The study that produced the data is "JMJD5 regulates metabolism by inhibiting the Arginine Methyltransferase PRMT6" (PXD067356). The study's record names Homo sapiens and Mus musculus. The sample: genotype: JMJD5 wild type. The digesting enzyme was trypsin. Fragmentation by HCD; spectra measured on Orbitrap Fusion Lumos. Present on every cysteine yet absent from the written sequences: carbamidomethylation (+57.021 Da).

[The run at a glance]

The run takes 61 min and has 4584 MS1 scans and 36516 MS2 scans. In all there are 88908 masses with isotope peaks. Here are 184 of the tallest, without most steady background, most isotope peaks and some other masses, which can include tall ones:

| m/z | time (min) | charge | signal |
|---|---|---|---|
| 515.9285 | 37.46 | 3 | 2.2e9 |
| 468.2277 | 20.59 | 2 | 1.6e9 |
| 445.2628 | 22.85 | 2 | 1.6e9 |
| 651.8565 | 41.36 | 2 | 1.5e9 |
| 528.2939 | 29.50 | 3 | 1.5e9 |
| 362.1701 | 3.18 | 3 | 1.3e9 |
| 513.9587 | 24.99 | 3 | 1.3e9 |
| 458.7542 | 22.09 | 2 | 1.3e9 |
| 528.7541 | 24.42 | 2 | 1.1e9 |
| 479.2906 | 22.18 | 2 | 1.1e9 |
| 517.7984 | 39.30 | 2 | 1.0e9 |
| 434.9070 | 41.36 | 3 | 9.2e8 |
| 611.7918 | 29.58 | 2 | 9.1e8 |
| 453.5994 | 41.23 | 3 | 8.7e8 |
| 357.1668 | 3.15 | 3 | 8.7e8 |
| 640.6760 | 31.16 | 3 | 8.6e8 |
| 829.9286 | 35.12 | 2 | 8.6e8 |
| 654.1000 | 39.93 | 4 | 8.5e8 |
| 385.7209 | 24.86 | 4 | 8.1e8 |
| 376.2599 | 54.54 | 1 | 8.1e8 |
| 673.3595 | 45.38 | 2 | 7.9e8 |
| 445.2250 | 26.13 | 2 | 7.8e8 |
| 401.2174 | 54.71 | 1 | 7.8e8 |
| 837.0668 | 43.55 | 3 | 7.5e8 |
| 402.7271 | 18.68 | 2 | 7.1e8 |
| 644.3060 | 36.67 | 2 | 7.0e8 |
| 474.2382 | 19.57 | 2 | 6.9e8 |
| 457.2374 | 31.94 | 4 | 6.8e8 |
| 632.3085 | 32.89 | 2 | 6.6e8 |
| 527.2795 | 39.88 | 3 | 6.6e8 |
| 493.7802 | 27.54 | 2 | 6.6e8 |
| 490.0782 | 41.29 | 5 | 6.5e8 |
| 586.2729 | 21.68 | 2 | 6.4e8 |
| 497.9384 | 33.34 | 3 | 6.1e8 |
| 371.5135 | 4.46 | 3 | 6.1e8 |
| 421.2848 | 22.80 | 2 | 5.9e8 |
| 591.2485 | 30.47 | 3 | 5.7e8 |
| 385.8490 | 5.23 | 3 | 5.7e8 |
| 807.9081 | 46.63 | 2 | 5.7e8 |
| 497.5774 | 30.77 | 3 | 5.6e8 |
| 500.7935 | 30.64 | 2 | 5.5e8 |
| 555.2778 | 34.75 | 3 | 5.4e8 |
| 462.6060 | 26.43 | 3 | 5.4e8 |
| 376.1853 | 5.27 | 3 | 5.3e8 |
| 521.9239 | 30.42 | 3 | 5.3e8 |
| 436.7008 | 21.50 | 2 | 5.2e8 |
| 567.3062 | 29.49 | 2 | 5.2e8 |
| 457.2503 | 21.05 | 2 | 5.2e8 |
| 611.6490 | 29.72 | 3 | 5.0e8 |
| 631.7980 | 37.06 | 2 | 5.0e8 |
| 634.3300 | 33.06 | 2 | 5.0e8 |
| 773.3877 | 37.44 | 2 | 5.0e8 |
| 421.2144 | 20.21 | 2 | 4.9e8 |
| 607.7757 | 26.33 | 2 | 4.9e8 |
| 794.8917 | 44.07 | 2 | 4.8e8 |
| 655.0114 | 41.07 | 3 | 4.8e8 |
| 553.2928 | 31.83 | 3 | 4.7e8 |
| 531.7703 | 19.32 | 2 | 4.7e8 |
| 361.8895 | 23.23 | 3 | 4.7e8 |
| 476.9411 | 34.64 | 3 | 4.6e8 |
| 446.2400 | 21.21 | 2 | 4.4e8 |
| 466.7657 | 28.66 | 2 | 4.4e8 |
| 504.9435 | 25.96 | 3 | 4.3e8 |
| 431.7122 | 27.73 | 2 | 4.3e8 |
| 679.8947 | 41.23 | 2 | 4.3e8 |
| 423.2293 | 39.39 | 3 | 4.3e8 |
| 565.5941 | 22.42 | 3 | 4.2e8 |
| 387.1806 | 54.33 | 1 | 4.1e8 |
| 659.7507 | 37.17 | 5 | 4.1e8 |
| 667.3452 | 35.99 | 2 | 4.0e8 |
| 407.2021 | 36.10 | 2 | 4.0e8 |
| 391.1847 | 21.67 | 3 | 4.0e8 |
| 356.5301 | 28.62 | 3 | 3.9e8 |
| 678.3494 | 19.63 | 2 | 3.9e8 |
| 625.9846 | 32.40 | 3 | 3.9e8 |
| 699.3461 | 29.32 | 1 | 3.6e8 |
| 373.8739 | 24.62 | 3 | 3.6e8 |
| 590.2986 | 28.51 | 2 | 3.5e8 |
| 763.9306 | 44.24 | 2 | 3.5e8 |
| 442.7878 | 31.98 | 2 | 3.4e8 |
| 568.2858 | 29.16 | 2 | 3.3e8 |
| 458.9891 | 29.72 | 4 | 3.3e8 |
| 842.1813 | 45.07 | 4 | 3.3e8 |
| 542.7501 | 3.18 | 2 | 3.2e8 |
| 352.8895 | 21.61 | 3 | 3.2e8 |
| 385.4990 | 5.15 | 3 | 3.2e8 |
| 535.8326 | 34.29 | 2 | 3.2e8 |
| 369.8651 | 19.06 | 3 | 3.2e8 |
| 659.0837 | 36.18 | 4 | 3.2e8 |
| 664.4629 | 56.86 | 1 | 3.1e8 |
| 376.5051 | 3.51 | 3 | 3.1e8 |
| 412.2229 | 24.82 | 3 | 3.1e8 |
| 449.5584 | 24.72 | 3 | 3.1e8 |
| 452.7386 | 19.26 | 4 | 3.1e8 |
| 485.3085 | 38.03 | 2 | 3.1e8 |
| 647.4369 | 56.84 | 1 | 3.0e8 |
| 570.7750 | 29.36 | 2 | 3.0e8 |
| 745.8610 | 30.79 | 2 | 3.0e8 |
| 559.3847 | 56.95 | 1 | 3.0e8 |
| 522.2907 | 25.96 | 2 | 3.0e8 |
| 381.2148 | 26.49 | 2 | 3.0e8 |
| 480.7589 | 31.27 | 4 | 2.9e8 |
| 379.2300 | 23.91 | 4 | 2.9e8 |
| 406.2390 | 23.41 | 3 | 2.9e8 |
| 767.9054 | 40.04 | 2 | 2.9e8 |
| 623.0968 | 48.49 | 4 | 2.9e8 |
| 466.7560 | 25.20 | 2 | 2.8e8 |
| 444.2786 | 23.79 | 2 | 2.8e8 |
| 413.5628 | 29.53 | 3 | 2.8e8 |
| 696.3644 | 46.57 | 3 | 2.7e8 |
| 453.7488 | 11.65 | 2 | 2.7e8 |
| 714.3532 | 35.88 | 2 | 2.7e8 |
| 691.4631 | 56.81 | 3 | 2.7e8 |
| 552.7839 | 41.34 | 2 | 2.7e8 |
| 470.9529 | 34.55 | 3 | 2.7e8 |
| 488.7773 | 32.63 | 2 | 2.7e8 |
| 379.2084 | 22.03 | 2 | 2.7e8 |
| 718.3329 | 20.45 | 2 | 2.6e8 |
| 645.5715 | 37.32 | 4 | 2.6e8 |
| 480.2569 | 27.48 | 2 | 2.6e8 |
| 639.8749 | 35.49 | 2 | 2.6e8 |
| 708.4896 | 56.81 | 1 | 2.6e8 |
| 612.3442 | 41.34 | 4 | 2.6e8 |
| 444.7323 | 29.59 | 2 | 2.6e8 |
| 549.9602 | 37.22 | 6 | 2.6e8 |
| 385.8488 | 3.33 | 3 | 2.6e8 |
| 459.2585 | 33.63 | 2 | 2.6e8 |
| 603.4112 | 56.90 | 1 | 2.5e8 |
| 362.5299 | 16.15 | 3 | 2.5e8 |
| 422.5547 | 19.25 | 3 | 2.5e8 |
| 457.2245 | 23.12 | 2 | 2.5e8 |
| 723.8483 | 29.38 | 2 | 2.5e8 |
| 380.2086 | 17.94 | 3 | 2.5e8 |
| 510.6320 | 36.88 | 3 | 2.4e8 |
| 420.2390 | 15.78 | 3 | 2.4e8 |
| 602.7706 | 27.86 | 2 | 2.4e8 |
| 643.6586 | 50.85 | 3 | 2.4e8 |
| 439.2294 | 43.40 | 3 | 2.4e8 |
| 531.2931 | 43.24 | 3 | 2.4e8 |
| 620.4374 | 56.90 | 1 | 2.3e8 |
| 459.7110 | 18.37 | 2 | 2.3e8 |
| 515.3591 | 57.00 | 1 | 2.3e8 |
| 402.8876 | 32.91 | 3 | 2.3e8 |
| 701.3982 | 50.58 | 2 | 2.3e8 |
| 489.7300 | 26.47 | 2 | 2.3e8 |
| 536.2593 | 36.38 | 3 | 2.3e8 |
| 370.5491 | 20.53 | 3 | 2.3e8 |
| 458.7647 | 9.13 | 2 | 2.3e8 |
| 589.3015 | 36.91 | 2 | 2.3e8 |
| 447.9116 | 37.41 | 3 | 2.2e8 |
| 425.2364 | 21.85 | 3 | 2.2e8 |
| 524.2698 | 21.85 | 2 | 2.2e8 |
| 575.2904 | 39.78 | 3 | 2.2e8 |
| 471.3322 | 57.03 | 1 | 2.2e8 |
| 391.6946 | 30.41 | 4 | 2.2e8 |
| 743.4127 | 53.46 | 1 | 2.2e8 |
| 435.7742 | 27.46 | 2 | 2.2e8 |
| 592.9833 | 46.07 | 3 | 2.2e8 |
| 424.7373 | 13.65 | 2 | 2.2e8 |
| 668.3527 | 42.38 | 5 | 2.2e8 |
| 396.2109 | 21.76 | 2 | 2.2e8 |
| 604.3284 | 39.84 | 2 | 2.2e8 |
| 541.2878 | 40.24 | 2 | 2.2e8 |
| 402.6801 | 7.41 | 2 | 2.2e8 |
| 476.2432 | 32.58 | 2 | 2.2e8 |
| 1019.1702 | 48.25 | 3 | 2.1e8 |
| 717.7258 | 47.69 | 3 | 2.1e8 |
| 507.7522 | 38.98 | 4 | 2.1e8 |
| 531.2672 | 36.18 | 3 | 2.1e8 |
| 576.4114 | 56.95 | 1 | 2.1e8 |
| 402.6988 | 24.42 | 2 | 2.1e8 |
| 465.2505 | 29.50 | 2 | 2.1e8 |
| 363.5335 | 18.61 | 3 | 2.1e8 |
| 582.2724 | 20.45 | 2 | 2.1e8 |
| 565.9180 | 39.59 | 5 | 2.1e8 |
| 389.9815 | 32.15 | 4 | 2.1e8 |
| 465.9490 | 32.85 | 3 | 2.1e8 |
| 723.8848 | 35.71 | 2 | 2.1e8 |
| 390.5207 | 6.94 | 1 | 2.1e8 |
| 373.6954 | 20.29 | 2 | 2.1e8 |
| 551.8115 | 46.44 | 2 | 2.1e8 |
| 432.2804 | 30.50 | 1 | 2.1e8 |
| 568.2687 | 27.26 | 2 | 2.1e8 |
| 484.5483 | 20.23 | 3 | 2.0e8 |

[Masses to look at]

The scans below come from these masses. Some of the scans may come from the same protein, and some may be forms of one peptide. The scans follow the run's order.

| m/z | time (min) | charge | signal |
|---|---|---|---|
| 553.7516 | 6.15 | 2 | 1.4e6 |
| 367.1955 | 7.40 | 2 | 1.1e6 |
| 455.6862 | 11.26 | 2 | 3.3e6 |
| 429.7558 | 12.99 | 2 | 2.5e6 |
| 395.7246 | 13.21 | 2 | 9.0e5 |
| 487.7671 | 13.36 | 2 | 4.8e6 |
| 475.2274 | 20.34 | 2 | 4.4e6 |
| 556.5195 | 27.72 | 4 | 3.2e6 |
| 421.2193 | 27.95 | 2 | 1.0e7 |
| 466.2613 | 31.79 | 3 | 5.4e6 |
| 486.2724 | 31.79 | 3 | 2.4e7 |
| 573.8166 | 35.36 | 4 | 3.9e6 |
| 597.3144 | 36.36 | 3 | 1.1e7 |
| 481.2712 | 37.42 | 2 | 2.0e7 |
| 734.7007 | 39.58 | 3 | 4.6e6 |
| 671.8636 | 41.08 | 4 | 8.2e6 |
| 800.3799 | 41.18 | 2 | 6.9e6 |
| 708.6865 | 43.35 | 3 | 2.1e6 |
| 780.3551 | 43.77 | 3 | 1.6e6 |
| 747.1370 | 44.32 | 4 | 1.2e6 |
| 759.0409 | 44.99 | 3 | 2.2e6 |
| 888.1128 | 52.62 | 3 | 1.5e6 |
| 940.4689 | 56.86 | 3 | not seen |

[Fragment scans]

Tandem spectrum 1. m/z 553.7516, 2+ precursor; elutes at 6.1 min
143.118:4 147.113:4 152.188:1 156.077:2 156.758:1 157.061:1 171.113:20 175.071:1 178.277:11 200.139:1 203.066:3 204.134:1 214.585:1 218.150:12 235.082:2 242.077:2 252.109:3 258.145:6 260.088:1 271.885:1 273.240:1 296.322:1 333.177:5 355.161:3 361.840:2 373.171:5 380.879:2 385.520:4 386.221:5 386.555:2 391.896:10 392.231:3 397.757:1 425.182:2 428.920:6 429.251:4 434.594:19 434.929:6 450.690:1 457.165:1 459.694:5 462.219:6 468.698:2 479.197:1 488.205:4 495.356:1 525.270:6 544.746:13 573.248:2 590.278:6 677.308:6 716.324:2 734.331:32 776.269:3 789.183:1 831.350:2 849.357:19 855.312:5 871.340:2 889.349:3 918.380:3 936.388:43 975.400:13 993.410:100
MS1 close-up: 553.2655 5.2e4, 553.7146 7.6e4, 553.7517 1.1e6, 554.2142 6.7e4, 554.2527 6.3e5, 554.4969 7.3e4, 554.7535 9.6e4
What it could be:
1) IGSDGSQEDAK (prob. 99%)
Annotated peaks:
- y1, 147.113
- y2, 218.150
- y3, 333.177
- y4, 462.219
- y5, 590.278
- y6, 677.308
- y7, 734.331
- y8, 849.357
- y8^2+, 425.182
- y9, 936.388
- y9^2+, 468.698
- y10, 993.410
- b2, 171.113
- b3, 258.145
- b4, 373.171
- b9, 889.349
- y2-H2O, 200.139
- y5-NH3, 573.248
- y7-H2O, 716.324
- y8-H2O, 831.350
- y9-H2O, 918.380
- y9-H2O^2+, 459.694
- y10-H2O, 975.400
- y10-H2O^2+, 488.205
- b4-H2O, 355.161
- b9-H2O, 871.340
- a2, 143.118
- prec-H2O^2+, 544.746
- int(SD-CO), 175.071
- int(SD), 203.066
- int(GSD-H2O), 242.077
- int(GSD), 260.088

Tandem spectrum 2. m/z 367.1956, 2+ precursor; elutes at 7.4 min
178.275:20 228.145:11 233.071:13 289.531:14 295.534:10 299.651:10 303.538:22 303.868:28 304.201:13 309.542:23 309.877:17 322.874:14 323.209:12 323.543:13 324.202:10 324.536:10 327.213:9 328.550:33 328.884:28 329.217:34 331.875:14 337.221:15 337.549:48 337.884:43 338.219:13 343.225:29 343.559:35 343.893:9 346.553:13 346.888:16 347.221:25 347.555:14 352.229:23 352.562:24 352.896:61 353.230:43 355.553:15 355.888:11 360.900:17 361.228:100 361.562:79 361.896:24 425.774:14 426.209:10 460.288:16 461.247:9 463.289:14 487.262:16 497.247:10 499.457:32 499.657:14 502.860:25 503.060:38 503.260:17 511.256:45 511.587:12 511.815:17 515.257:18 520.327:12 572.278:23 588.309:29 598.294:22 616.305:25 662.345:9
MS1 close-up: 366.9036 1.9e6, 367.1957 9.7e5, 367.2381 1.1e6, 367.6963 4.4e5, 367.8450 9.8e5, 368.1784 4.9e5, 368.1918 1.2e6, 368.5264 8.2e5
What it could be:
1) AGRETTV (prob. 90%)
Annotated peaks:
- y6, 662.345
- b5, 515.257
- b6, 616.305
- y5-NH3, 588.309
- b5-H2O, 497.247
- b6-H2O, 598.294
- b6-H2O^2+, 299.651
- a5, 487.262

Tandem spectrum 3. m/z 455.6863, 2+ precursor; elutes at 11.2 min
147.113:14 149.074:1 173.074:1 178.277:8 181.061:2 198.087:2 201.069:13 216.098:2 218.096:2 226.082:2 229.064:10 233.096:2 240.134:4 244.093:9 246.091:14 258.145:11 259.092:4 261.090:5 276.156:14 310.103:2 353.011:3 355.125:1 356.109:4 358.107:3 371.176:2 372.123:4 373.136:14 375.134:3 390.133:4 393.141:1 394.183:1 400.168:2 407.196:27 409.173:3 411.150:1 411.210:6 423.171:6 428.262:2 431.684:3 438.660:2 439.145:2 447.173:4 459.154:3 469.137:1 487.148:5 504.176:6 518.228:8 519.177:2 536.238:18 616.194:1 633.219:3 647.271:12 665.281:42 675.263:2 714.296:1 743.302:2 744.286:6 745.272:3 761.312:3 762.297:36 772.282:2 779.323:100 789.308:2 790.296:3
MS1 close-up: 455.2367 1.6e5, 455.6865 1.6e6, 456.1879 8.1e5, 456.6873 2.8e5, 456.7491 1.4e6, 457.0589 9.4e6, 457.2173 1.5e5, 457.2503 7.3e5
What it could be:
1) MNEEMEK (prob. 99%)
Annotated peaks:
- y1, 147.113
- y2, 276.156
- y3, 407.196
- y4, 536.238
- y5, 665.281
- y6, 779.323
- b2, 246.091
- b3, 375.134
- b4, 504.176
- y2-H2O, 258.145
- y4-H2O, 518.228
- y5-H2O, 647.271
- y6-H2O, 761.312
- y6-NH3, 762.297
- b2-NH3, 229.064
- b3-NH3, 358.107
- b4-NH3, 487.148
- a2, 218.096
- prec-NH3^2+, 447.173
- int(NE-CO), 216.098
- int(NE-H2O), 226.082
- int(EM-CO), 233.096
- int(NE), 244.093
- int(EE), 259.092
- int(EM), 261.090
- int(NEE-H2O), 355.125
- int(EEM-H2O), 372.123
- int(NEE), 373.136
- int(EEM), 390.133
- int(EEME), 519.177

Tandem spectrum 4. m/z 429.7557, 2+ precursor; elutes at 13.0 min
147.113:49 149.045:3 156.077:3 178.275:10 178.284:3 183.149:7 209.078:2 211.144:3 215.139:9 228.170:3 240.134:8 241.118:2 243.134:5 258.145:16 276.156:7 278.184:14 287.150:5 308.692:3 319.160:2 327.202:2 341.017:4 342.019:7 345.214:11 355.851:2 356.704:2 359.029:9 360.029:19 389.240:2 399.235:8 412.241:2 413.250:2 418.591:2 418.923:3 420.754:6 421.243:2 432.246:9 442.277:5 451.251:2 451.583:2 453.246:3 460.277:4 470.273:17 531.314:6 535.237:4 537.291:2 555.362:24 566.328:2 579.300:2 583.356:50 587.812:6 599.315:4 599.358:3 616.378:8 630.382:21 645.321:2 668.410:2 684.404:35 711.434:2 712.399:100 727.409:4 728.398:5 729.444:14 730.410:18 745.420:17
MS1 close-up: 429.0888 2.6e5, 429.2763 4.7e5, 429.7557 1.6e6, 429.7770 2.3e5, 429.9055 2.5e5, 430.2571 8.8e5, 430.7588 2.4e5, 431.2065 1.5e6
What it could be:
1) LERALEK (prob. 99%)
Annotated peaks:
- y1, 147.113
- y2, 276.156
- y3, 389.240
- y4, 460.277
- y5, 616.378
- y5^2+, 308.692
- y6, 745.420
- b2, 243.134
- b3, 399.235
- b4, 470.273
- b5, 583.356
- b6, 712.399
- b6^2+, 356.704
- y2-H2O, 258.145
- y6-H2O, 727.409
- y6-NH3, 728.398
- b4-NH3, 453.246
- b5-NH3, 566.328
- a2, 215.139
- a4, 442.277
- a5, 555.362
- a6, 684.404
- prec-H2O^2+, 420.754
- prec-NH3^2+, 421.243
Likely interfering peptide: KVVVSPTK (2+, m/z 429.28): b2 228.170, y3 345.214, y4 432.246, y5 531.314, y6 630.382

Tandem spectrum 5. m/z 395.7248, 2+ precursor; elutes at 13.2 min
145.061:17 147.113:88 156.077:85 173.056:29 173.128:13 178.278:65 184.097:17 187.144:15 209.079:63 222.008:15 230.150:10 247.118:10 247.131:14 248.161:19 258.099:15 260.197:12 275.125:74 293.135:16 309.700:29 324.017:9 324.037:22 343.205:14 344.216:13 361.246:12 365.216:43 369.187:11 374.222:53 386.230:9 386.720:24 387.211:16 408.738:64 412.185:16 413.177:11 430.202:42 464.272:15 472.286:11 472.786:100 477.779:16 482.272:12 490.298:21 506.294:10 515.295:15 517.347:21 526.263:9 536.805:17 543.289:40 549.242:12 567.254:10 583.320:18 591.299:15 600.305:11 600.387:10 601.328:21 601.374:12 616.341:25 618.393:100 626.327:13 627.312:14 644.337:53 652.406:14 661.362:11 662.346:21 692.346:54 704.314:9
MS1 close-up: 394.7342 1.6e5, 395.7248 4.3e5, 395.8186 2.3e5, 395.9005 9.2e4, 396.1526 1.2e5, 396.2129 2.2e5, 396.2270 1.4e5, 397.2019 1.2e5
What it could be:
1) SGERITK (prob. 75%)
2) anything else (prob. 25%)
Annotated peaks:
- y1, 147.113
- y2, 248.161
- y3, 361.246
- y4, 517.347
- b2, 145.061
- b4, 430.202
- b5, 543.289
- b6, 644.337
- y2-H2O, 230.150
- y3-NH3, 344.216
- y6-H2O^2+, 343.205
- b4-NH3, 413.177
- b5-NH3, 526.263
- b6-H2O, 626.327
- b6-NH3, 627.312
- a5, 515.295
- a6, 616.341
- prec-H2O^2+, 386.720
- prec-NH3^2+, 387.211

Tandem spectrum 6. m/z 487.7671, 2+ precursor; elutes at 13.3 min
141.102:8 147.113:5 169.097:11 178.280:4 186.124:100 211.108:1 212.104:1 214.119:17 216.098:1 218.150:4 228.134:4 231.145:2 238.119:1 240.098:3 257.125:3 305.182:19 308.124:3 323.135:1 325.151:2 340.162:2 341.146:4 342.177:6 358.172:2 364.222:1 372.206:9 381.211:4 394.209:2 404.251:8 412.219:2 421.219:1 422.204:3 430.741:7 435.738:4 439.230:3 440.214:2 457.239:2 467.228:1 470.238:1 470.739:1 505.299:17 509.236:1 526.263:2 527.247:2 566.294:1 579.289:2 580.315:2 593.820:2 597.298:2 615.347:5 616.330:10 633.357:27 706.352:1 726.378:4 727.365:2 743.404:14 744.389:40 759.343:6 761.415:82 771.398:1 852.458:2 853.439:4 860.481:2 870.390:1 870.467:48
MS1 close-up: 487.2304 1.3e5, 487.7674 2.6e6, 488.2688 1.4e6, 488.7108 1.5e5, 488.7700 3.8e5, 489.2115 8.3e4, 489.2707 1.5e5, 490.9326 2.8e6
What it could be:
1) NVQQTVSAK (prob. 99%)
Annotated peaks:
- y1, 147.113
- y2, 218.150
- y3, 305.182
- y4, 404.251
- y5, 505.299
- y6, 633.357
- y7, 761.415
- y7^2+, 381.211
- y8, 860.481
- y8^2+, 430.741
- b2, 214.119
- b3, 342.177
- b4, 470.238
- y6-H2O, 615.347
- y6-NH3, 616.330
- y7-H2O, 743.404
- y7-NH3, 744.389
- y7-H2O^2+, 372.206
- b3-NH3, 325.151
- a2, 186.124
- int(VQ), 228.134
- int(QQ), 257.125
- int(QQT-H2O), 340.162
- int(QQT), 358.172
- int(VQQT), 457.239

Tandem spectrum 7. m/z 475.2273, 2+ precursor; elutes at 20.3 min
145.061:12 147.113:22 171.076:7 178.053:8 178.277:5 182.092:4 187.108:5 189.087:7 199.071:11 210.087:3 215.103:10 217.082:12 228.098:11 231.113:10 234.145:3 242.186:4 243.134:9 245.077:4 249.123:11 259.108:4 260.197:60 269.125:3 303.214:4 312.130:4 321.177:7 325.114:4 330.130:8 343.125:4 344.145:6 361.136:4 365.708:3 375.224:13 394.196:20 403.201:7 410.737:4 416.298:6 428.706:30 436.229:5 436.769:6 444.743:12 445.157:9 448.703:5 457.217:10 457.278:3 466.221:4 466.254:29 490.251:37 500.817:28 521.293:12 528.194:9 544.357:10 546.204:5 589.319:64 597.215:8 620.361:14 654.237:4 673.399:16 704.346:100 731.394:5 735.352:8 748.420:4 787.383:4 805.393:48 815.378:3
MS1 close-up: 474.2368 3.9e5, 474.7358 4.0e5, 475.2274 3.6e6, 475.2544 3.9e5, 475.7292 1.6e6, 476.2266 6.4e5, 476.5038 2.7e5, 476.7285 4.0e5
What it could be:
1) GSTDVDDLK (prob. 99%)
Annotated peaks:
- y1, 147.113
- y2, 260.197
- y3, 375.224
- y4, 490.251
- y5, 589.319
- y6, 704.346
- y7, 805.393
- y7^2+, 403.201
- b2, 145.061
- b4, 361.136
- y2-H2O, 242.186
- y7-H2O, 787.383
- y7-H2O^2+, 394.196
- b3-H2O, 228.098
- b4-H2O, 343.125
- prec-H2O^2+, 466.221
- int(ST-H2O), 171.076
- int(DV-CO), 187.108
- int(ST), 189.087
- int(TD-H2O), 199.071
- int(DV), 215.103
- int(TD), 217.082
- int(DVD), 330.130
- int(DDL), 344.145
- int(DVDD), 445.157

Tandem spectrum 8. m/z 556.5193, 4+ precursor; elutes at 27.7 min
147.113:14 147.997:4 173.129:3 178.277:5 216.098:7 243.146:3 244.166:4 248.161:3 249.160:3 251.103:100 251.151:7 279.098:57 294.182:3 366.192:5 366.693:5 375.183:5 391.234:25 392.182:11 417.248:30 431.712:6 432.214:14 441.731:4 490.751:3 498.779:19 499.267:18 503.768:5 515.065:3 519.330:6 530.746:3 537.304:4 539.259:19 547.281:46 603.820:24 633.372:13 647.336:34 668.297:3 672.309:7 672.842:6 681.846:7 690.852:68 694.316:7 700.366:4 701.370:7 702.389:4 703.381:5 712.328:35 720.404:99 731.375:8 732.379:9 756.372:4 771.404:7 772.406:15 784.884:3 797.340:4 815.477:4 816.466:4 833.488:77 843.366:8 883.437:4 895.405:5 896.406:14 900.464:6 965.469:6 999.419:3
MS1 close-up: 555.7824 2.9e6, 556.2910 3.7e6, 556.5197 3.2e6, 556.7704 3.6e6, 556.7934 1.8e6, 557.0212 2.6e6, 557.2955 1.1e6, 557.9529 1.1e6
What it could be:
1) IHTTSDGMSSISERDLASSTK (prob. 99%)
Annotated peaks:
- y1, 147.113
- y2, 248.161
- y10^2+, 547.281
- y11^2+, 603.820
- y12^2+, 647.336
- y13^2+, 690.852
- y14^2+, 756.372
- y15^2+, 784.884
- b2, 251.151
- b7, 712.328
- b8, 843.366
- y13-H2O^2+, 681.846
- b7-H2O, 694.316
- b10-H2O, 999.419
Likely interfering peptide: DYLSNKPFK (2+, m/z 556.29): b2 279.098, y2 294.182, y3 391.234, b3 392.182, y4 519.330, y5 633.372, y6 720.404, y7 833.488, b8 965.469

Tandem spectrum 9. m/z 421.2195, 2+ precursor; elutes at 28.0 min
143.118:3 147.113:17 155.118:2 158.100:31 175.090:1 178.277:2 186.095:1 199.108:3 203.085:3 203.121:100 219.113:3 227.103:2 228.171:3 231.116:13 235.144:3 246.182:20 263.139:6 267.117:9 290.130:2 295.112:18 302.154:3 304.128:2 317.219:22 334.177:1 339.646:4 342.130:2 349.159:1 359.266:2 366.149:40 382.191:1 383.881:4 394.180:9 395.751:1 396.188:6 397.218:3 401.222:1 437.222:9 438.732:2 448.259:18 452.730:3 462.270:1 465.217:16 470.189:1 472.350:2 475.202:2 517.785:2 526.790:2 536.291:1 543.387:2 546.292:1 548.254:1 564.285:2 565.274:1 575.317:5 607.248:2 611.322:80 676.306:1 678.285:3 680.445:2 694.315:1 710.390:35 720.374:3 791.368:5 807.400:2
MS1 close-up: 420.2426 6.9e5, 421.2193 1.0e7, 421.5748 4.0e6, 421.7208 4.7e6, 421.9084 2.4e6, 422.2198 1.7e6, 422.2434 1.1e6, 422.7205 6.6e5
What it could be:
1) MVYMAVK (prob. 99%)
Annotated peaks:
- y1, 147.113
- y2, 246.182
- y3, 317.219
- y4, 448.259
- y5, 611.322
- y6, 710.390
- b2, 231.116
- b3, 394.180
- y2-H2O, 228.171
- a2, 203.121
- int(MA-CO), 175.090
- int(MA), 203.085
- int(VY-CO), 235.144
- int(VY), 263.139
- int(YM-CO), 267.117
- int(YM), 295.112
- int(MAV), 302.154
- int(YMA), 366.149
- int(VYMA), 465.217
Likely interfering peptide: IPEDQHALLVK (3+, m/z 421.57): y3 359.266, y4 472.350, y5 543.387, y6 680.445, b7 791.368

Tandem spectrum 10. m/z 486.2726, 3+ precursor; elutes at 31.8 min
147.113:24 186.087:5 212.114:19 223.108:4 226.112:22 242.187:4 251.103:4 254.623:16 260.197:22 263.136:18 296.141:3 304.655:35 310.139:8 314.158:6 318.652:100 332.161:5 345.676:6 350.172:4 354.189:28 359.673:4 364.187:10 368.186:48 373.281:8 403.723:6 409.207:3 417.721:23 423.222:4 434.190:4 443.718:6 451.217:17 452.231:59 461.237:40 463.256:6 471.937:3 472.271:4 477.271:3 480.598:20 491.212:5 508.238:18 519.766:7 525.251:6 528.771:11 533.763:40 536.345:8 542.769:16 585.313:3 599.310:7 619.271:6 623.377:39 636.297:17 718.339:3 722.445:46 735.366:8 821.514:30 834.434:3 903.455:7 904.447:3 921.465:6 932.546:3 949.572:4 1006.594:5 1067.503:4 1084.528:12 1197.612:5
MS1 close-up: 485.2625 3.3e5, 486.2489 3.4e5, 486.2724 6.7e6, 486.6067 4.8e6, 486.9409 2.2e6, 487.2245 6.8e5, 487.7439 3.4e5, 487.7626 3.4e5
What it could be:
1) (+43.01)-RNHGQVVSYLLK (prob. 70%)
2) anything else (prob. 30%)
Annotated peaks:
- y1, 147.113
- y2, 260.197
- y3, 373.281
- y4, 536.345
- y5, 623.377
- y6, 722.445
- y7, 821.514
- y8, 949.572
- y9, 1006.594
- b2, 314.158
- b3, 451.217
- b3^2+, 226.112
- b4, 508.238
- b4^2+, 254.623
- b5, 636.297
- b5^2+, 318.652
- b6, 735.366
- b6^2+, 368.186
- b7, 834.434
- b7^2+, 417.721
- b8, 921.465
- b8^2+, 461.237
- b9, 1084.528
- b9^2+, 542.769
- b10, 1197.612
- b10^2+, 599.310
- y2-H2O, 242.187
- y8-NH3, 932.546
- b3-NH3, 434.190
- b4-NH3, 491.212
- b5-NH3, 619.271
- b5-NH3^2+, 310.139
- b6-NH3, 718.339
- b6-NH3^2+, 359.673
- b7-NH3^2+, 409.207
- b8-H2O, 903.455
- b8-NH3, 904.447
- b8-H2O^2+, 452.231
- b9-NH3, 1067.503
- b9-H2O^2+, 533.763
- a3, 423.222
- prec-NH3^3+, 480.598
- int(GQ), 186.087
- int(SY-CO), 223.108
- int(SY), 251.103
- int(VSY-H2O), 332.161
- int(VSY), 350.172
- int(SYL), 364.187
- int(VSYL), 463.256
- int(SYLL), 477.271

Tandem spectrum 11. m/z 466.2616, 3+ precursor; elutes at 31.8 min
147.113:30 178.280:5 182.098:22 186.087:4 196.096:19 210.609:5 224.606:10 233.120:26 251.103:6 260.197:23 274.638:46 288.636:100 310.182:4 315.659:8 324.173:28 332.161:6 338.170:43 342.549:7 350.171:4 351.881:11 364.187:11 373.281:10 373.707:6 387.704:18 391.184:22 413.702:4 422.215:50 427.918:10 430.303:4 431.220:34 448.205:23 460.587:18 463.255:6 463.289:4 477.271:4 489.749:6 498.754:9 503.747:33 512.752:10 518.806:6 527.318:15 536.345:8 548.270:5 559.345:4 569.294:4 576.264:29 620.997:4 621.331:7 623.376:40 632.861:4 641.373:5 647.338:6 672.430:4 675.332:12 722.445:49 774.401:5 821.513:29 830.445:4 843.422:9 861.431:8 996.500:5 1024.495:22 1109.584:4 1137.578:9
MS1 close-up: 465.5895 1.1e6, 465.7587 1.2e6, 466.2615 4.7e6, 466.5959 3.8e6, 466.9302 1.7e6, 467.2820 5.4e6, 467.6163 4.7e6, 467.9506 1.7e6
What it could be:
1) RN(-17.03)HGQVVSYLLK (prob. 70%)
2) anything else (prob. 30%)
Annotated peaks:
- y1, 147.113
- y2, 260.197
- y3, 373.281
- y4, 536.345
- y5, 623.376
- y6, 722.445
- y7, 821.513
- b3, 391.184
- b3^2+, 196.096
- b4, 448.205
- b4^2+, 224.606
- b5, 576.264
- b5^2+, 288.636
- b6, 675.332
- b6^2+, 338.170
- b7, 774.401
- b7^2+, 387.704
- b8, 861.431
- b8^2+, 431.220
- b9, 1024.495
- b9^2+, 512.752
- b10, 1137.578
- b10^2+, 569.294
- b8-H2O, 843.422
- b8-H2O^2+, 422.215
- b9-H2O^2+, 503.747
- a5, 548.270
- a6, 647.338
- a9, 996.500
- a10, 1109.584
- prec-NH3^3+, 460.587
- int(GQ), 186.087
- int(SY), 251.103
- int(VSY-H2O), 332.161
- int(VSY), 350.171
- int(SYL), 364.187
- int(VSYL), 463.255
- int(SYLL), 477.271

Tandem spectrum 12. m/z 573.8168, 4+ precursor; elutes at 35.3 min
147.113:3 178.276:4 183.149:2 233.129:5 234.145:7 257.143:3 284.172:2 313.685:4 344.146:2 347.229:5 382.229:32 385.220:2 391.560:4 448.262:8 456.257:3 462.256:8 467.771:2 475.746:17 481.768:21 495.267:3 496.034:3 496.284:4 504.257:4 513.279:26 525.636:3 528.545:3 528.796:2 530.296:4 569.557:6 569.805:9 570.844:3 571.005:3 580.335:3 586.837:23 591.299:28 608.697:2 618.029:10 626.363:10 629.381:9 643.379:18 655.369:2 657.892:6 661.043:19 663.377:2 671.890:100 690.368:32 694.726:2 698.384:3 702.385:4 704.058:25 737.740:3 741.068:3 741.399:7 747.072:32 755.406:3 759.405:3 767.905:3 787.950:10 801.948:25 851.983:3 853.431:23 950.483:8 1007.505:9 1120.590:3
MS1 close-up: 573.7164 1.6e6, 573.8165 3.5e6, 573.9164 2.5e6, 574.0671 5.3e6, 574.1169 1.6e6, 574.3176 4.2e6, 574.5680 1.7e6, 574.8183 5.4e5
What it could be:
1) GNLRVREHPLLGPYVEDLSK (prob. 99%)
Annotated peaks:
- y1, 147.113
- y2, 234.145
- y3, 347.229
- y4, 462.256
- y5, 591.299
- y6, 690.368
- y7, 853.431
- y8, 950.483
- y8^2+, 475.746
- y9, 1007.505
- y9^2+, 504.257
- y10, 1120.590
- b8^2+, 481.768
- b9^2+, 530.296
- b10^2+, 586.837
- b10^3+, 391.560
- b11^2+, 643.379
- b12^2+, 671.890
- b12^3+, 448.262
- b14^2+, 801.948
- b12-NH3^2+, 663.377
- prec-NH3^4+, 569.557
- int(VED), 344.146
- int(VRE), 385.220
- prec-NH3^4+ M+1, 569.805

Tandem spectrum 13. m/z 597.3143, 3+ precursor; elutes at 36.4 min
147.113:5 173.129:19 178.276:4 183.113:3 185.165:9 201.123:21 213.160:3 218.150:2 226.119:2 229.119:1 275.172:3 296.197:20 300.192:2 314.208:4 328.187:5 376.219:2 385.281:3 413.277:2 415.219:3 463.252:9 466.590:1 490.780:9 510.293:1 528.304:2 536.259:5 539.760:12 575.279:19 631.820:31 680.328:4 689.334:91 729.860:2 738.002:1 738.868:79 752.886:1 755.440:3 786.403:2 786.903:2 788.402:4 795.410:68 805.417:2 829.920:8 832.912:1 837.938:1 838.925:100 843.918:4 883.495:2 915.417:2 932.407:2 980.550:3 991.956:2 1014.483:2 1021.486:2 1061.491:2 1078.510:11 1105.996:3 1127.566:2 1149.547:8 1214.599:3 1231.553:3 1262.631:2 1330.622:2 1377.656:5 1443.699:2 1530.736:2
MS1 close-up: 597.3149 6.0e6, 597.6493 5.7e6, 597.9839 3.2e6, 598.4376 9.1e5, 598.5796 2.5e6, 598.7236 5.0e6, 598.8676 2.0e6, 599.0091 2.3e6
What it could be:
1) ISLVDLAGSERADSTGAK (prob. 99%)
Annotated peaks:
- y1, 147.113
- y2, 218.150
- y3, 275.172
- y4, 376.219
- y5, 463.252
- y8, 805.417
- y10, 1021.486
- y11, 1078.510
- y11^2+, 539.760
- y12, 1149.547
- y12^2+, 575.279
- y13, 1262.631
- y13^2+, 631.820
- y14, 1377.656
- y14^2+, 689.334
- y15^2+, 738.868
- y16^2+, 795.410
- y17^2+, 838.925
- b2, 201.123
- b3, 314.208
- b4, 413.277
- b5, 528.304
- b16^2+, 786.903
- y11-NH3, 1061.491
- y14-H2O^2+, 680.328
- y15-H2O^2+, 729.860
- y16-H2O^2+, 786.403
- y17-H2O^2+, 829.920
- b2-H2O, 183.113
- b3-H2O, 296.197
- b5-H2O, 510.293
- a2, 173.129
- a4, 385.281
- int(LV-CO), 185.165
- int(LV), 213.160
- int(DL), 229.119
- int(SLV), 300.192
- int(LVD), 328.187
- int(SLVD), 415.219

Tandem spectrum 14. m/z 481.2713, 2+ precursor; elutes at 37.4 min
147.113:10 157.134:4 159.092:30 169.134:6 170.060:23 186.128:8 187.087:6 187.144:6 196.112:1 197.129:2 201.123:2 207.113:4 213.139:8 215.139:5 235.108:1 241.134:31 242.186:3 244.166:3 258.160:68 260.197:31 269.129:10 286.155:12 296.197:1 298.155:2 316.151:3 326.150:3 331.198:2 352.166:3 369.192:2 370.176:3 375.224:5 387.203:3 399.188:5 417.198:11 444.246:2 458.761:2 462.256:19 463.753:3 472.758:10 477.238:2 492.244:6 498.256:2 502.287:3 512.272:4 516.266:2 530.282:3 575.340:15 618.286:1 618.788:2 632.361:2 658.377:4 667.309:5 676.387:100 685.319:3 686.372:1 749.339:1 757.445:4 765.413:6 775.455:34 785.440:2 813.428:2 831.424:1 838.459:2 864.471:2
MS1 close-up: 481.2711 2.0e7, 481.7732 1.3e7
What it could be:
1) WVTISDLK (prob. 99%)
Annotated peaks:
- y1, 147.113
- y2, 260.197
- y3, 375.224
- y4, 462.256
- y5, 575.340
- y6, 676.387
- y7, 775.455
- b2, 286.155
- b3, 387.203
- y2-H2O, 242.186
- y4-H2O, 444.246
- y6-H2O, 658.377
- y7-H2O, 757.445
- b3-H2O, 369.192
- a2, 258.160
- prec-NH3^2+, 472.758
- int(TI-CO), 187.144
- int(TI-H2O), 197.129
- int(VT), 201.123
- int(TI), 215.139
- int(ISD), 316.151
- int(TISD), 417.198
- Imm-W, 159.092

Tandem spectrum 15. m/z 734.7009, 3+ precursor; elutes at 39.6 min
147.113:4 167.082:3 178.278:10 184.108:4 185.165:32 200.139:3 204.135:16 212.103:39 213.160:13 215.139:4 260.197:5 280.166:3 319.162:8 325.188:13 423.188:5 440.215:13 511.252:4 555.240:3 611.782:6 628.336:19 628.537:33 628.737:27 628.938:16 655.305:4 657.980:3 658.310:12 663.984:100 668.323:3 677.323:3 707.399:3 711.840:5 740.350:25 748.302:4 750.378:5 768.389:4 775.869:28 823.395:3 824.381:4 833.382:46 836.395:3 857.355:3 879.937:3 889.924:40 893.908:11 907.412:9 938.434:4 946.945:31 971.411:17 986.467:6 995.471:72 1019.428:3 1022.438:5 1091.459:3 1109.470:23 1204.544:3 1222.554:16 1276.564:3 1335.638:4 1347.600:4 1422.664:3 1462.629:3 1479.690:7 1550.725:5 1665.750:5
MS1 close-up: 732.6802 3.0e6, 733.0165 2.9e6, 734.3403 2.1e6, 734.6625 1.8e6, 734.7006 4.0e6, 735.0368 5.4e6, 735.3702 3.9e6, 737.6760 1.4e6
What it could be:
1) IVPNIDAGSIISDTERSDDGK (prob. 99%)
Annotated peaks:
- y1, 147.113
- y2, 204.135
- y3, 319.162
- y6, 677.323
- y8, 907.412
- y9, 1022.438
- y10, 1109.470
- y10^2+, 555.240
- y11, 1222.554
- y11^2+, 611.782
- y12, 1335.638
- y12^2+, 668.323
- y13, 1422.664
- y13^2+, 711.840
- y14, 1479.690
- y14^2+, 740.350
- y15, 1550.725
- y15^2+, 775.869
- y16, 1665.750
- y16^2+, 833.382
- y17^2+, 889.924
- y18^2+, 946.945
- y19^2+, 995.471
- y19^3+, 663.984
- b2, 213.160
- y10-H2O, 1091.459
- y11-H2O, 1204.544
- y16-H2O^2+, 824.381
- y18-NH3^2+, 938.434
- y19-H2O^2+, 986.467
- a2, 185.165
- int(PN-CO), 184.108
- int(PN), 212.103
- int(PNI), 325.188
- int(PNID), 440.215
- int(PNIDA), 511.252

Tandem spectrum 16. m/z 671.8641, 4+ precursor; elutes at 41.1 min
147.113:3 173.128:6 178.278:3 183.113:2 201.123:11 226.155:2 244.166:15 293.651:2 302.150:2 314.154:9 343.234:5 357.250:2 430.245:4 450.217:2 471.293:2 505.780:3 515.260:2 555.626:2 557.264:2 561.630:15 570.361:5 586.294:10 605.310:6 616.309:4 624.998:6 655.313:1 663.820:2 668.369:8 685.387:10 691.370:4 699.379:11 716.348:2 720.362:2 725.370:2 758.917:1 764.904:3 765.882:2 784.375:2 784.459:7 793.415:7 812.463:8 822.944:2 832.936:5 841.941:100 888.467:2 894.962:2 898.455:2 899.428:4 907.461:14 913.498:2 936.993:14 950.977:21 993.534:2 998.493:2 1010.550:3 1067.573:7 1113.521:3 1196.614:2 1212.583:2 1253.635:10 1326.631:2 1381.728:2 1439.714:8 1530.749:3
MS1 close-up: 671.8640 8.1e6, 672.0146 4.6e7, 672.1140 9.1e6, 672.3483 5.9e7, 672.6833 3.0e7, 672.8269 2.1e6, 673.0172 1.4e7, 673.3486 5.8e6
What it could be:
1) RETQAILPMQFHSFDRSVVVPVK (prob. 80%)
2) RETQAILPMQFHSFDRSVVVVPK (prob. 10%)
Two adjacent residues could be the other way round.
Annotated peaks (first sequence):
- y1, 147.113
- y3, 343.234
- y12^2+, 685.387
- y13^2+, 758.917
- y14^2+, 822.944
- y15^2+, 888.467
- y16^2+, 936.993
- y16^3+, 624.998
- y17^2+, 993.534
- b4, 515.260
- b5, 586.294
- b5^2+, 293.651
- b6, 699.379
- b7, 812.463
Likely interfering peptide: ISMPGFKGEGPEVDVNLPK (3+, m/z 672.01): b2 201.123, y2 244.166, y3 357.250, y4 471.293, y5 570.361, y7 784.459, y8 913.498, y9 1010.550, y10 1067.573, y11 1196.614, y12 1253.635, y13 1381.728

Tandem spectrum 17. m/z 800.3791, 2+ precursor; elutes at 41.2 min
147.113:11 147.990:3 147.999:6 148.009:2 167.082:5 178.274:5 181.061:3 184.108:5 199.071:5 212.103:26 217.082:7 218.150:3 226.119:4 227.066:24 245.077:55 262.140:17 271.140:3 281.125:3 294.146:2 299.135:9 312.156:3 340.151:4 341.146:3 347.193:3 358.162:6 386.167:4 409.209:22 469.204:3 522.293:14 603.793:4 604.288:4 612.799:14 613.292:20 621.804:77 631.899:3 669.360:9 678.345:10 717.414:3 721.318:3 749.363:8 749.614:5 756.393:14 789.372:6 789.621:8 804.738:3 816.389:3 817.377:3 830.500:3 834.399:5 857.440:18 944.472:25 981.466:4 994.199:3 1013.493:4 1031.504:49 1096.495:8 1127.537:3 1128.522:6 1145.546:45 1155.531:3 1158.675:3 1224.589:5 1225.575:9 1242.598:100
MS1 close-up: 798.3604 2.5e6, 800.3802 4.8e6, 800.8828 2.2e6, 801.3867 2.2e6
What it could be:
1) EDLPNSSTSFLFDK (prob. 99%)
Annotated peaks:
- y1, 147.113
- y2, 262.140
- y3, 409.209
- y4, 522.293
- y5, 669.360
- y6, 756.393
- y7, 857.440
- y8, 944.472
- y9, 1031.504
- y10, 1145.546
- y11, 1242.598
- y11^2+, 621.804
- y12^2+, 678.345
- b2, 245.077
- b3, 358.162
- y9-H2O, 1013.493
- y10-H2O, 1127.537
- y10-NH3, 1128.522
- y11-H2O, 1224.589
- y11-NH3, 1225.575
- y11-H2O^2+, 612.799
- y11-NH3^2+, 613.292
- b2-H2O, 227.066
- b3-H2O, 340.151
- a2, 217.082
- int(PN-CO), 184.108
- int(PN), 212.103
- int(PNS-H2O), 281.125
- int(PNS), 299.135
- int(PNSS), 386.167

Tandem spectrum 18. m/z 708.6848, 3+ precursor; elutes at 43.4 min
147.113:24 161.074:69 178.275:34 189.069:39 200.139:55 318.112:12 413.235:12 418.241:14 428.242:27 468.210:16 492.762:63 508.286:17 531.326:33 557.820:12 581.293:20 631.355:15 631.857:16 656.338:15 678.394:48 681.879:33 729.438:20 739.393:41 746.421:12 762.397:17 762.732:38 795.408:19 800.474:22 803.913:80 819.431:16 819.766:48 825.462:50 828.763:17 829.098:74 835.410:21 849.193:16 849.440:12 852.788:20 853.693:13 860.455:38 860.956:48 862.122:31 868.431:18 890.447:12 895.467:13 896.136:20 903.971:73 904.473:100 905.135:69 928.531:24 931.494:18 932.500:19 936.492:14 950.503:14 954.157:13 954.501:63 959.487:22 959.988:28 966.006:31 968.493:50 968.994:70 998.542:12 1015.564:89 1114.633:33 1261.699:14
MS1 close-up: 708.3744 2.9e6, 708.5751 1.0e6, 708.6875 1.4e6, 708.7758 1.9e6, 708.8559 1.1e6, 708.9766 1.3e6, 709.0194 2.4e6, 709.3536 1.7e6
What it could be:
1) GMESLEDTFVSQANALQRK (prob. 99%)
Annotated peaks:
- y1, 147.113
- y6, 729.438
- y7, 800.474
- y8, 928.531
- y9, 1015.564
- y9^2+, 508.286
- y10, 1114.633
- y10^2+, 557.820
- y11, 1261.699
- y11^2+, 631.355
- y12^2+, 681.879
- y13^2+, 739.393
- y14^2+, 803.913
- y15^2+, 860.455
- y16^2+, 903.971
- y17^2+, 968.493
- b2, 189.069
- b3, 318.112
- y9-NH3, 998.542
- y17-H2O^2+, 959.487
- y17-NH3^2+, 959.988
- a2, 161.074
- y11^2+ M+1, 631.857
- y15^2+ M+1, 860.956
- y16^2+ M+1, 904.473
- y17^2+ M+1, 968.994

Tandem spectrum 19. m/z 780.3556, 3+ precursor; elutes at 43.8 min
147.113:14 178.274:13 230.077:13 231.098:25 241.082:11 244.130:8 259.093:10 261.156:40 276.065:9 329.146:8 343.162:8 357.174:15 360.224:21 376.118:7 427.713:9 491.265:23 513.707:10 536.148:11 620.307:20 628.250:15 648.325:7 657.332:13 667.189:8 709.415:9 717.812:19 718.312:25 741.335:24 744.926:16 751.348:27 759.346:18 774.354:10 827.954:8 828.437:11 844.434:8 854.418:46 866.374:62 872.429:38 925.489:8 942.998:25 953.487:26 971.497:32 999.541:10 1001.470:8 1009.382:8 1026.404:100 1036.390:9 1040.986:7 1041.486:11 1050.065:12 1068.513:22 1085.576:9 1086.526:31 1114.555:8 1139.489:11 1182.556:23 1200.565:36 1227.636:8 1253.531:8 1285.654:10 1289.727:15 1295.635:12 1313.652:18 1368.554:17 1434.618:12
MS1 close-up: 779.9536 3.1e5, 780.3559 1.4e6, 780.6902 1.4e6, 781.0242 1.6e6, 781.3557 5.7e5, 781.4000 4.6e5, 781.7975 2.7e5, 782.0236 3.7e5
What it could be:
1) EEACRILVDNLCDMEMVNK (prob. 99%)
Annotated peaks:
- y1, 147.113
- y2, 261.156
- y3, 360.224
- y4, 491.265
- y5, 620.307
- y6, 751.348
- y7, 866.374
- y8, 1026.404
- y8^2+, 513.707
- y9, 1139.489
- y10, 1253.531
- y11, 1368.554
- y17^2+, 1040.986
- b2, 259.093
- b6, 759.346
- b7, 872.429
- b8, 971.497
- b9, 1086.526
- b10, 1200.565
- b11, 1313.652
- b11^2+, 657.332
- y2-NH3, 244.130
- y8-NH3, 1009.382
- b2-H2O, 241.082
- b5-H2O, 628.250
- b6-H2O, 741.335
- b7-H2O, 854.418
- b7-H2O^2+, 427.713
- b8-H2O, 953.487
- b9-H2O, 1068.513
- b10-H2O, 1182.556
- b11-H2O, 1295.635
- b11-H2O^2+, 648.325
- a2, 231.098
- a7, 844.434
- a11, 1285.654
- prec-H2O^3+, 774.354
- int(DN), 230.077
- int(CD), 276.065
- int(VDN), 329.146
- int(DNL), 343.162
- int(DME), 376.118
- int(CDME), 536.148
- y17^2+ M+1, 1041.486

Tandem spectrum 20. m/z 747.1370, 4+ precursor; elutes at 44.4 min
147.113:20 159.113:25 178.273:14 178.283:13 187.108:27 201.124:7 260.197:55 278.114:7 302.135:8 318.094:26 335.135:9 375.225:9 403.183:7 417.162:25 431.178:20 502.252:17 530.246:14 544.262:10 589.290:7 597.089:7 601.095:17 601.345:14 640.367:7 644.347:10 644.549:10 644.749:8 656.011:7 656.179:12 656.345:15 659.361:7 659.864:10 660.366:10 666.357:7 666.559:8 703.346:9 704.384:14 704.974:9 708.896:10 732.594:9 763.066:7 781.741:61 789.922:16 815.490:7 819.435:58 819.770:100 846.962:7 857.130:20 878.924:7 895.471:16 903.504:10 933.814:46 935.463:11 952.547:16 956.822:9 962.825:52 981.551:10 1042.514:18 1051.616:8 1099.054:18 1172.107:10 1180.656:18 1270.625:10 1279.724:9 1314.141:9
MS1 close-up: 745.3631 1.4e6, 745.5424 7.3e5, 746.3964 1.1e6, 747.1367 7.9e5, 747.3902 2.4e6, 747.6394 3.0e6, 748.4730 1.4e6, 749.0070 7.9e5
What it could be:
1) VSDDILGNSDRPGSGVHVEVHDLLVDIK (prob. 99%)
Annotated peaks:
- y1, 147.113
- y2, 260.197
- y3, 375.225
- y7, 815.490
- y8, 952.547
- y9, 1051.616
- y10, 1180.656
- y11, 1279.724
- y11^2+, 640.367
- y12^2+, 708.896
- y22^2+, 1172.107
- y22^3+, 781.741
- y23^3+, 819.435
- y24^3+, 857.130
- y25^3+, 895.471
- y26^3+, 933.814
- y27^3+, 962.825
- b2, 187.108
- b3, 302.135
- b4, 417.162
- b5, 530.246
- a2, 159.113
- a5, 502.252
- int(SDD), 318.094
- int(SDDI), 431.178
- y23^3+ M+1, 819.770

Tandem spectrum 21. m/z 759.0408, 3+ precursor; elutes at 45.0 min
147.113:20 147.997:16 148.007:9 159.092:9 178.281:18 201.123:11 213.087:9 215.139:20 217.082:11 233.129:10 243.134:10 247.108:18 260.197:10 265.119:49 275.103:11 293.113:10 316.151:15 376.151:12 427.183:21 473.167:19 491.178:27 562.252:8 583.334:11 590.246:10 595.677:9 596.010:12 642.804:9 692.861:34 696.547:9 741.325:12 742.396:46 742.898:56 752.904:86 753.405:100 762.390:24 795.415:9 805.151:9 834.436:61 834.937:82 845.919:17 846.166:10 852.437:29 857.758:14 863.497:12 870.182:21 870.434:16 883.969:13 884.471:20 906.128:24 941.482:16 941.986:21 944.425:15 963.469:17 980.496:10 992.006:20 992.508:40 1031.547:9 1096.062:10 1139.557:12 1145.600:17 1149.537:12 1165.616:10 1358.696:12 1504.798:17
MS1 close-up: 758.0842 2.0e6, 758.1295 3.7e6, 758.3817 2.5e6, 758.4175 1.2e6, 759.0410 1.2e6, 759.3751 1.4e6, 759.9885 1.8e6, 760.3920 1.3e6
What it could be:
1) EYTDVYPEIIERAGYSLEK (prob. 90%)
Annotated peaks:
- y1, 147.113
- y10, 1165.616
- y13, 1504.798
- y13^2+, 752.904
- y14^2+, 834.436
- y15^2+, 883.969
- y16^2+, 941.482
- y17^2+, 992.006
- b2, 293.113
- b2-H2O, 275.103
- b3-H2O, 376.151
- b4-H2O, 491.178
- b5-H2O, 590.246
- a2, 265.119
- int(TDV), 316.151
- y13^2+ M+1, 753.405
- y14^2+ M+1, 834.937
- y15^2+ M+1, 884.471
- y16^2+ M+1, 941.986
- y17^2+ M+1, 992.508

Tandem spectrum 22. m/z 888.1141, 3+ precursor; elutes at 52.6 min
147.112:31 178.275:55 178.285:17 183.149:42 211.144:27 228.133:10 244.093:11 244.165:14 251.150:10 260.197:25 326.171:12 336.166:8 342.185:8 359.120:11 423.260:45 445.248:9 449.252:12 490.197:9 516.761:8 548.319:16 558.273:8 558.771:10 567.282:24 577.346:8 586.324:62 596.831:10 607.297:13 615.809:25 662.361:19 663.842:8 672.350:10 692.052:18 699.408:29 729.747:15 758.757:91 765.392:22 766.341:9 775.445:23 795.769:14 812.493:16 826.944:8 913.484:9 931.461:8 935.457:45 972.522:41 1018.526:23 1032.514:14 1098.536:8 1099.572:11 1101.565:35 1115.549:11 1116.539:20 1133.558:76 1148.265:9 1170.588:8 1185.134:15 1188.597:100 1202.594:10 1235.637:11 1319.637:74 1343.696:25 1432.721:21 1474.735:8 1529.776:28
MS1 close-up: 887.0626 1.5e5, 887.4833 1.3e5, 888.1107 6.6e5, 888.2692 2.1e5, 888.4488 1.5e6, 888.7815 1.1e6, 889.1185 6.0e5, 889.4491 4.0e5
What it could be:
1) TPHLVNLNEDPLMSECLLYYIK (prob. 99%)
Annotated peaks:
- y1, 147.112
- y2, 260.197
- y3, 423.260
- y4, 586.324
- y5, 699.408
- y6, 812.493
- y7, 972.522
- y8, 1101.565
- y9, 1188.597
- y10, 1319.637
- y11, 1432.721
- y12, 1529.776
- y12^2+, 765.392
- b3, 336.166
- b4, 449.252
- b5, 548.319
- b6, 662.361
- b7, 775.445
- b8^2+, 445.248
- b9, 1018.526
- b10, 1133.558
- b10^2+, 567.282
- b11^2+, 615.809
- b12, 1343.696
- b12^2+, 672.350
- b13, 1474.735
- y9-H2O, 1170.588
- y18-H2O^2+, 1098.536
- b10-H2O, 1115.549
- b10-NH3, 1116.539
- b10-H2O^2+, 558.273
- b10-NH3^2+, 558.771
- b11-NH3^2+, 607.297
- b12-NH3^2+, 663.842
- int(PL-CO), 183.149
- int(PL), 211.144
- int(NL), 228.133
- int(NE), 244.093
- int(HL), 251.150
- int(DPL), 326.171
- int(PLM), 342.185
- int(NED), 359.120
- int(SECL), 490.197

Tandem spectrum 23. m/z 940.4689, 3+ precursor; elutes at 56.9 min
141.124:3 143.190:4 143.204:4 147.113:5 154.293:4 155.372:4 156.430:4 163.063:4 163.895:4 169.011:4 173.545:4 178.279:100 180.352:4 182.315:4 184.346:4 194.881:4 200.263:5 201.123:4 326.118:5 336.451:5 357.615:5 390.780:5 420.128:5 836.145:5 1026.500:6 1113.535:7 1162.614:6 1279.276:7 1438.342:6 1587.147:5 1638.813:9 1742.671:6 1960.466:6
What it could be: no peptide assigned

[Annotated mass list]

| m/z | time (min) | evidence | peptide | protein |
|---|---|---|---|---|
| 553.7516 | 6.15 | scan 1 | IGSDGSQEDAK | ZNF711 |
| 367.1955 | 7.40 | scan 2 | AGRETTV | KIF1B (or a close relative) |
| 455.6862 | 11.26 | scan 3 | MNEEMEK | CCDC9 |
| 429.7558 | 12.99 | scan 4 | LERALEK | NBEA (or a close relative) |
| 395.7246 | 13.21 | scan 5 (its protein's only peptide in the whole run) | SGERITK (uncertain) | Pcf11, if the peptide is right (rests on one peptide) |
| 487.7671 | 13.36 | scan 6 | NVQQTVSAK | MED6 |
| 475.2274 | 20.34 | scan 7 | GSTDVDDLK | KIF1B |
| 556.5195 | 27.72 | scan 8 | IHTTSDGMSSISERDLASSTK | NBEA |
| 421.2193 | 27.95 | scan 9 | MVYMAVK | ZNF711 |
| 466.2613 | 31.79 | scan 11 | RN(-17.03)HGQVVSYLLK (uncertain) | ANKRD40, if the peptide is right |
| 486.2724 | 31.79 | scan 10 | (+43.01)-RNHGQVVSYLLK (uncertain) | ANKRD40, if the peptide is right |
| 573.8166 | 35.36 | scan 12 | GNLRVREHPLLGPYVEDLSK | KIF1B (or a close relative) |
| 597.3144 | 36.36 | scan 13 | ISLVDLAGSERADSTGAK | KIF1B (or a close relative) |
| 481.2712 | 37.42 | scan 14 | WVTISDLK | KIF1B (or a close relative) |
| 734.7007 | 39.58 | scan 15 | IVPNIDAGSIISDTERSDDGK | NBEA |
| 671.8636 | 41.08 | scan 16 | RETQAILPMQFHSFDRSVVVPVK (uncertain) | NBEA, if the peptide is right |
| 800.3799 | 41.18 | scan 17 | EDLPNSSTSFLFDK | NBEA |
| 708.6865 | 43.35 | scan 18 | GMESLEDTFVSQANALQRK | DHX57 |
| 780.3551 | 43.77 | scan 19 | EEACRILVDNLCDMEMVNK | PPP1R12A |
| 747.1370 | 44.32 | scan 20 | VSDDILGNSDRPGSGVHVEVHDLLVDIK | NBEA |
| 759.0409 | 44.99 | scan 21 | EYTDVYPEIIERAGYSLEK | MAGED2 |
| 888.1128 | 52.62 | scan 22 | TPHLVNLNEDPLMSECLLYYIK | KIF1B (or a close relative) |
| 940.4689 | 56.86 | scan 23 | unlabelled | - |

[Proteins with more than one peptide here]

- Scans 1 and 9: 2 peptides of Zinc finger protein 711 (ZNF711, Q9Y462). These scans cover residues 225-235 and 290-296 of its 761 residues.
- Scans 2, 7, 12, 13, 14 and 22: 6 peptides of Isoform 3 of Kinesin-like protein KIF1B (KIF1B, O60333-3). These scans cover residues 164-183, 244-261, 485-506, 729-736, 812-820 and 1147-1153 of its 1153 residues. 5 of the peptides could also come from a close relative.
- Scans 4, 8, 15, 17 and 20: 5 peptides of Neurobeachin (NBEA, Q8NFP9). These scans cover residues 1033-1060, 1137-1150, 1210-1230, 1251-1271 and 1888-1894 of its 2946 residues. 1 of the peptides could also come from a close relative. Scan 16 may belong here too.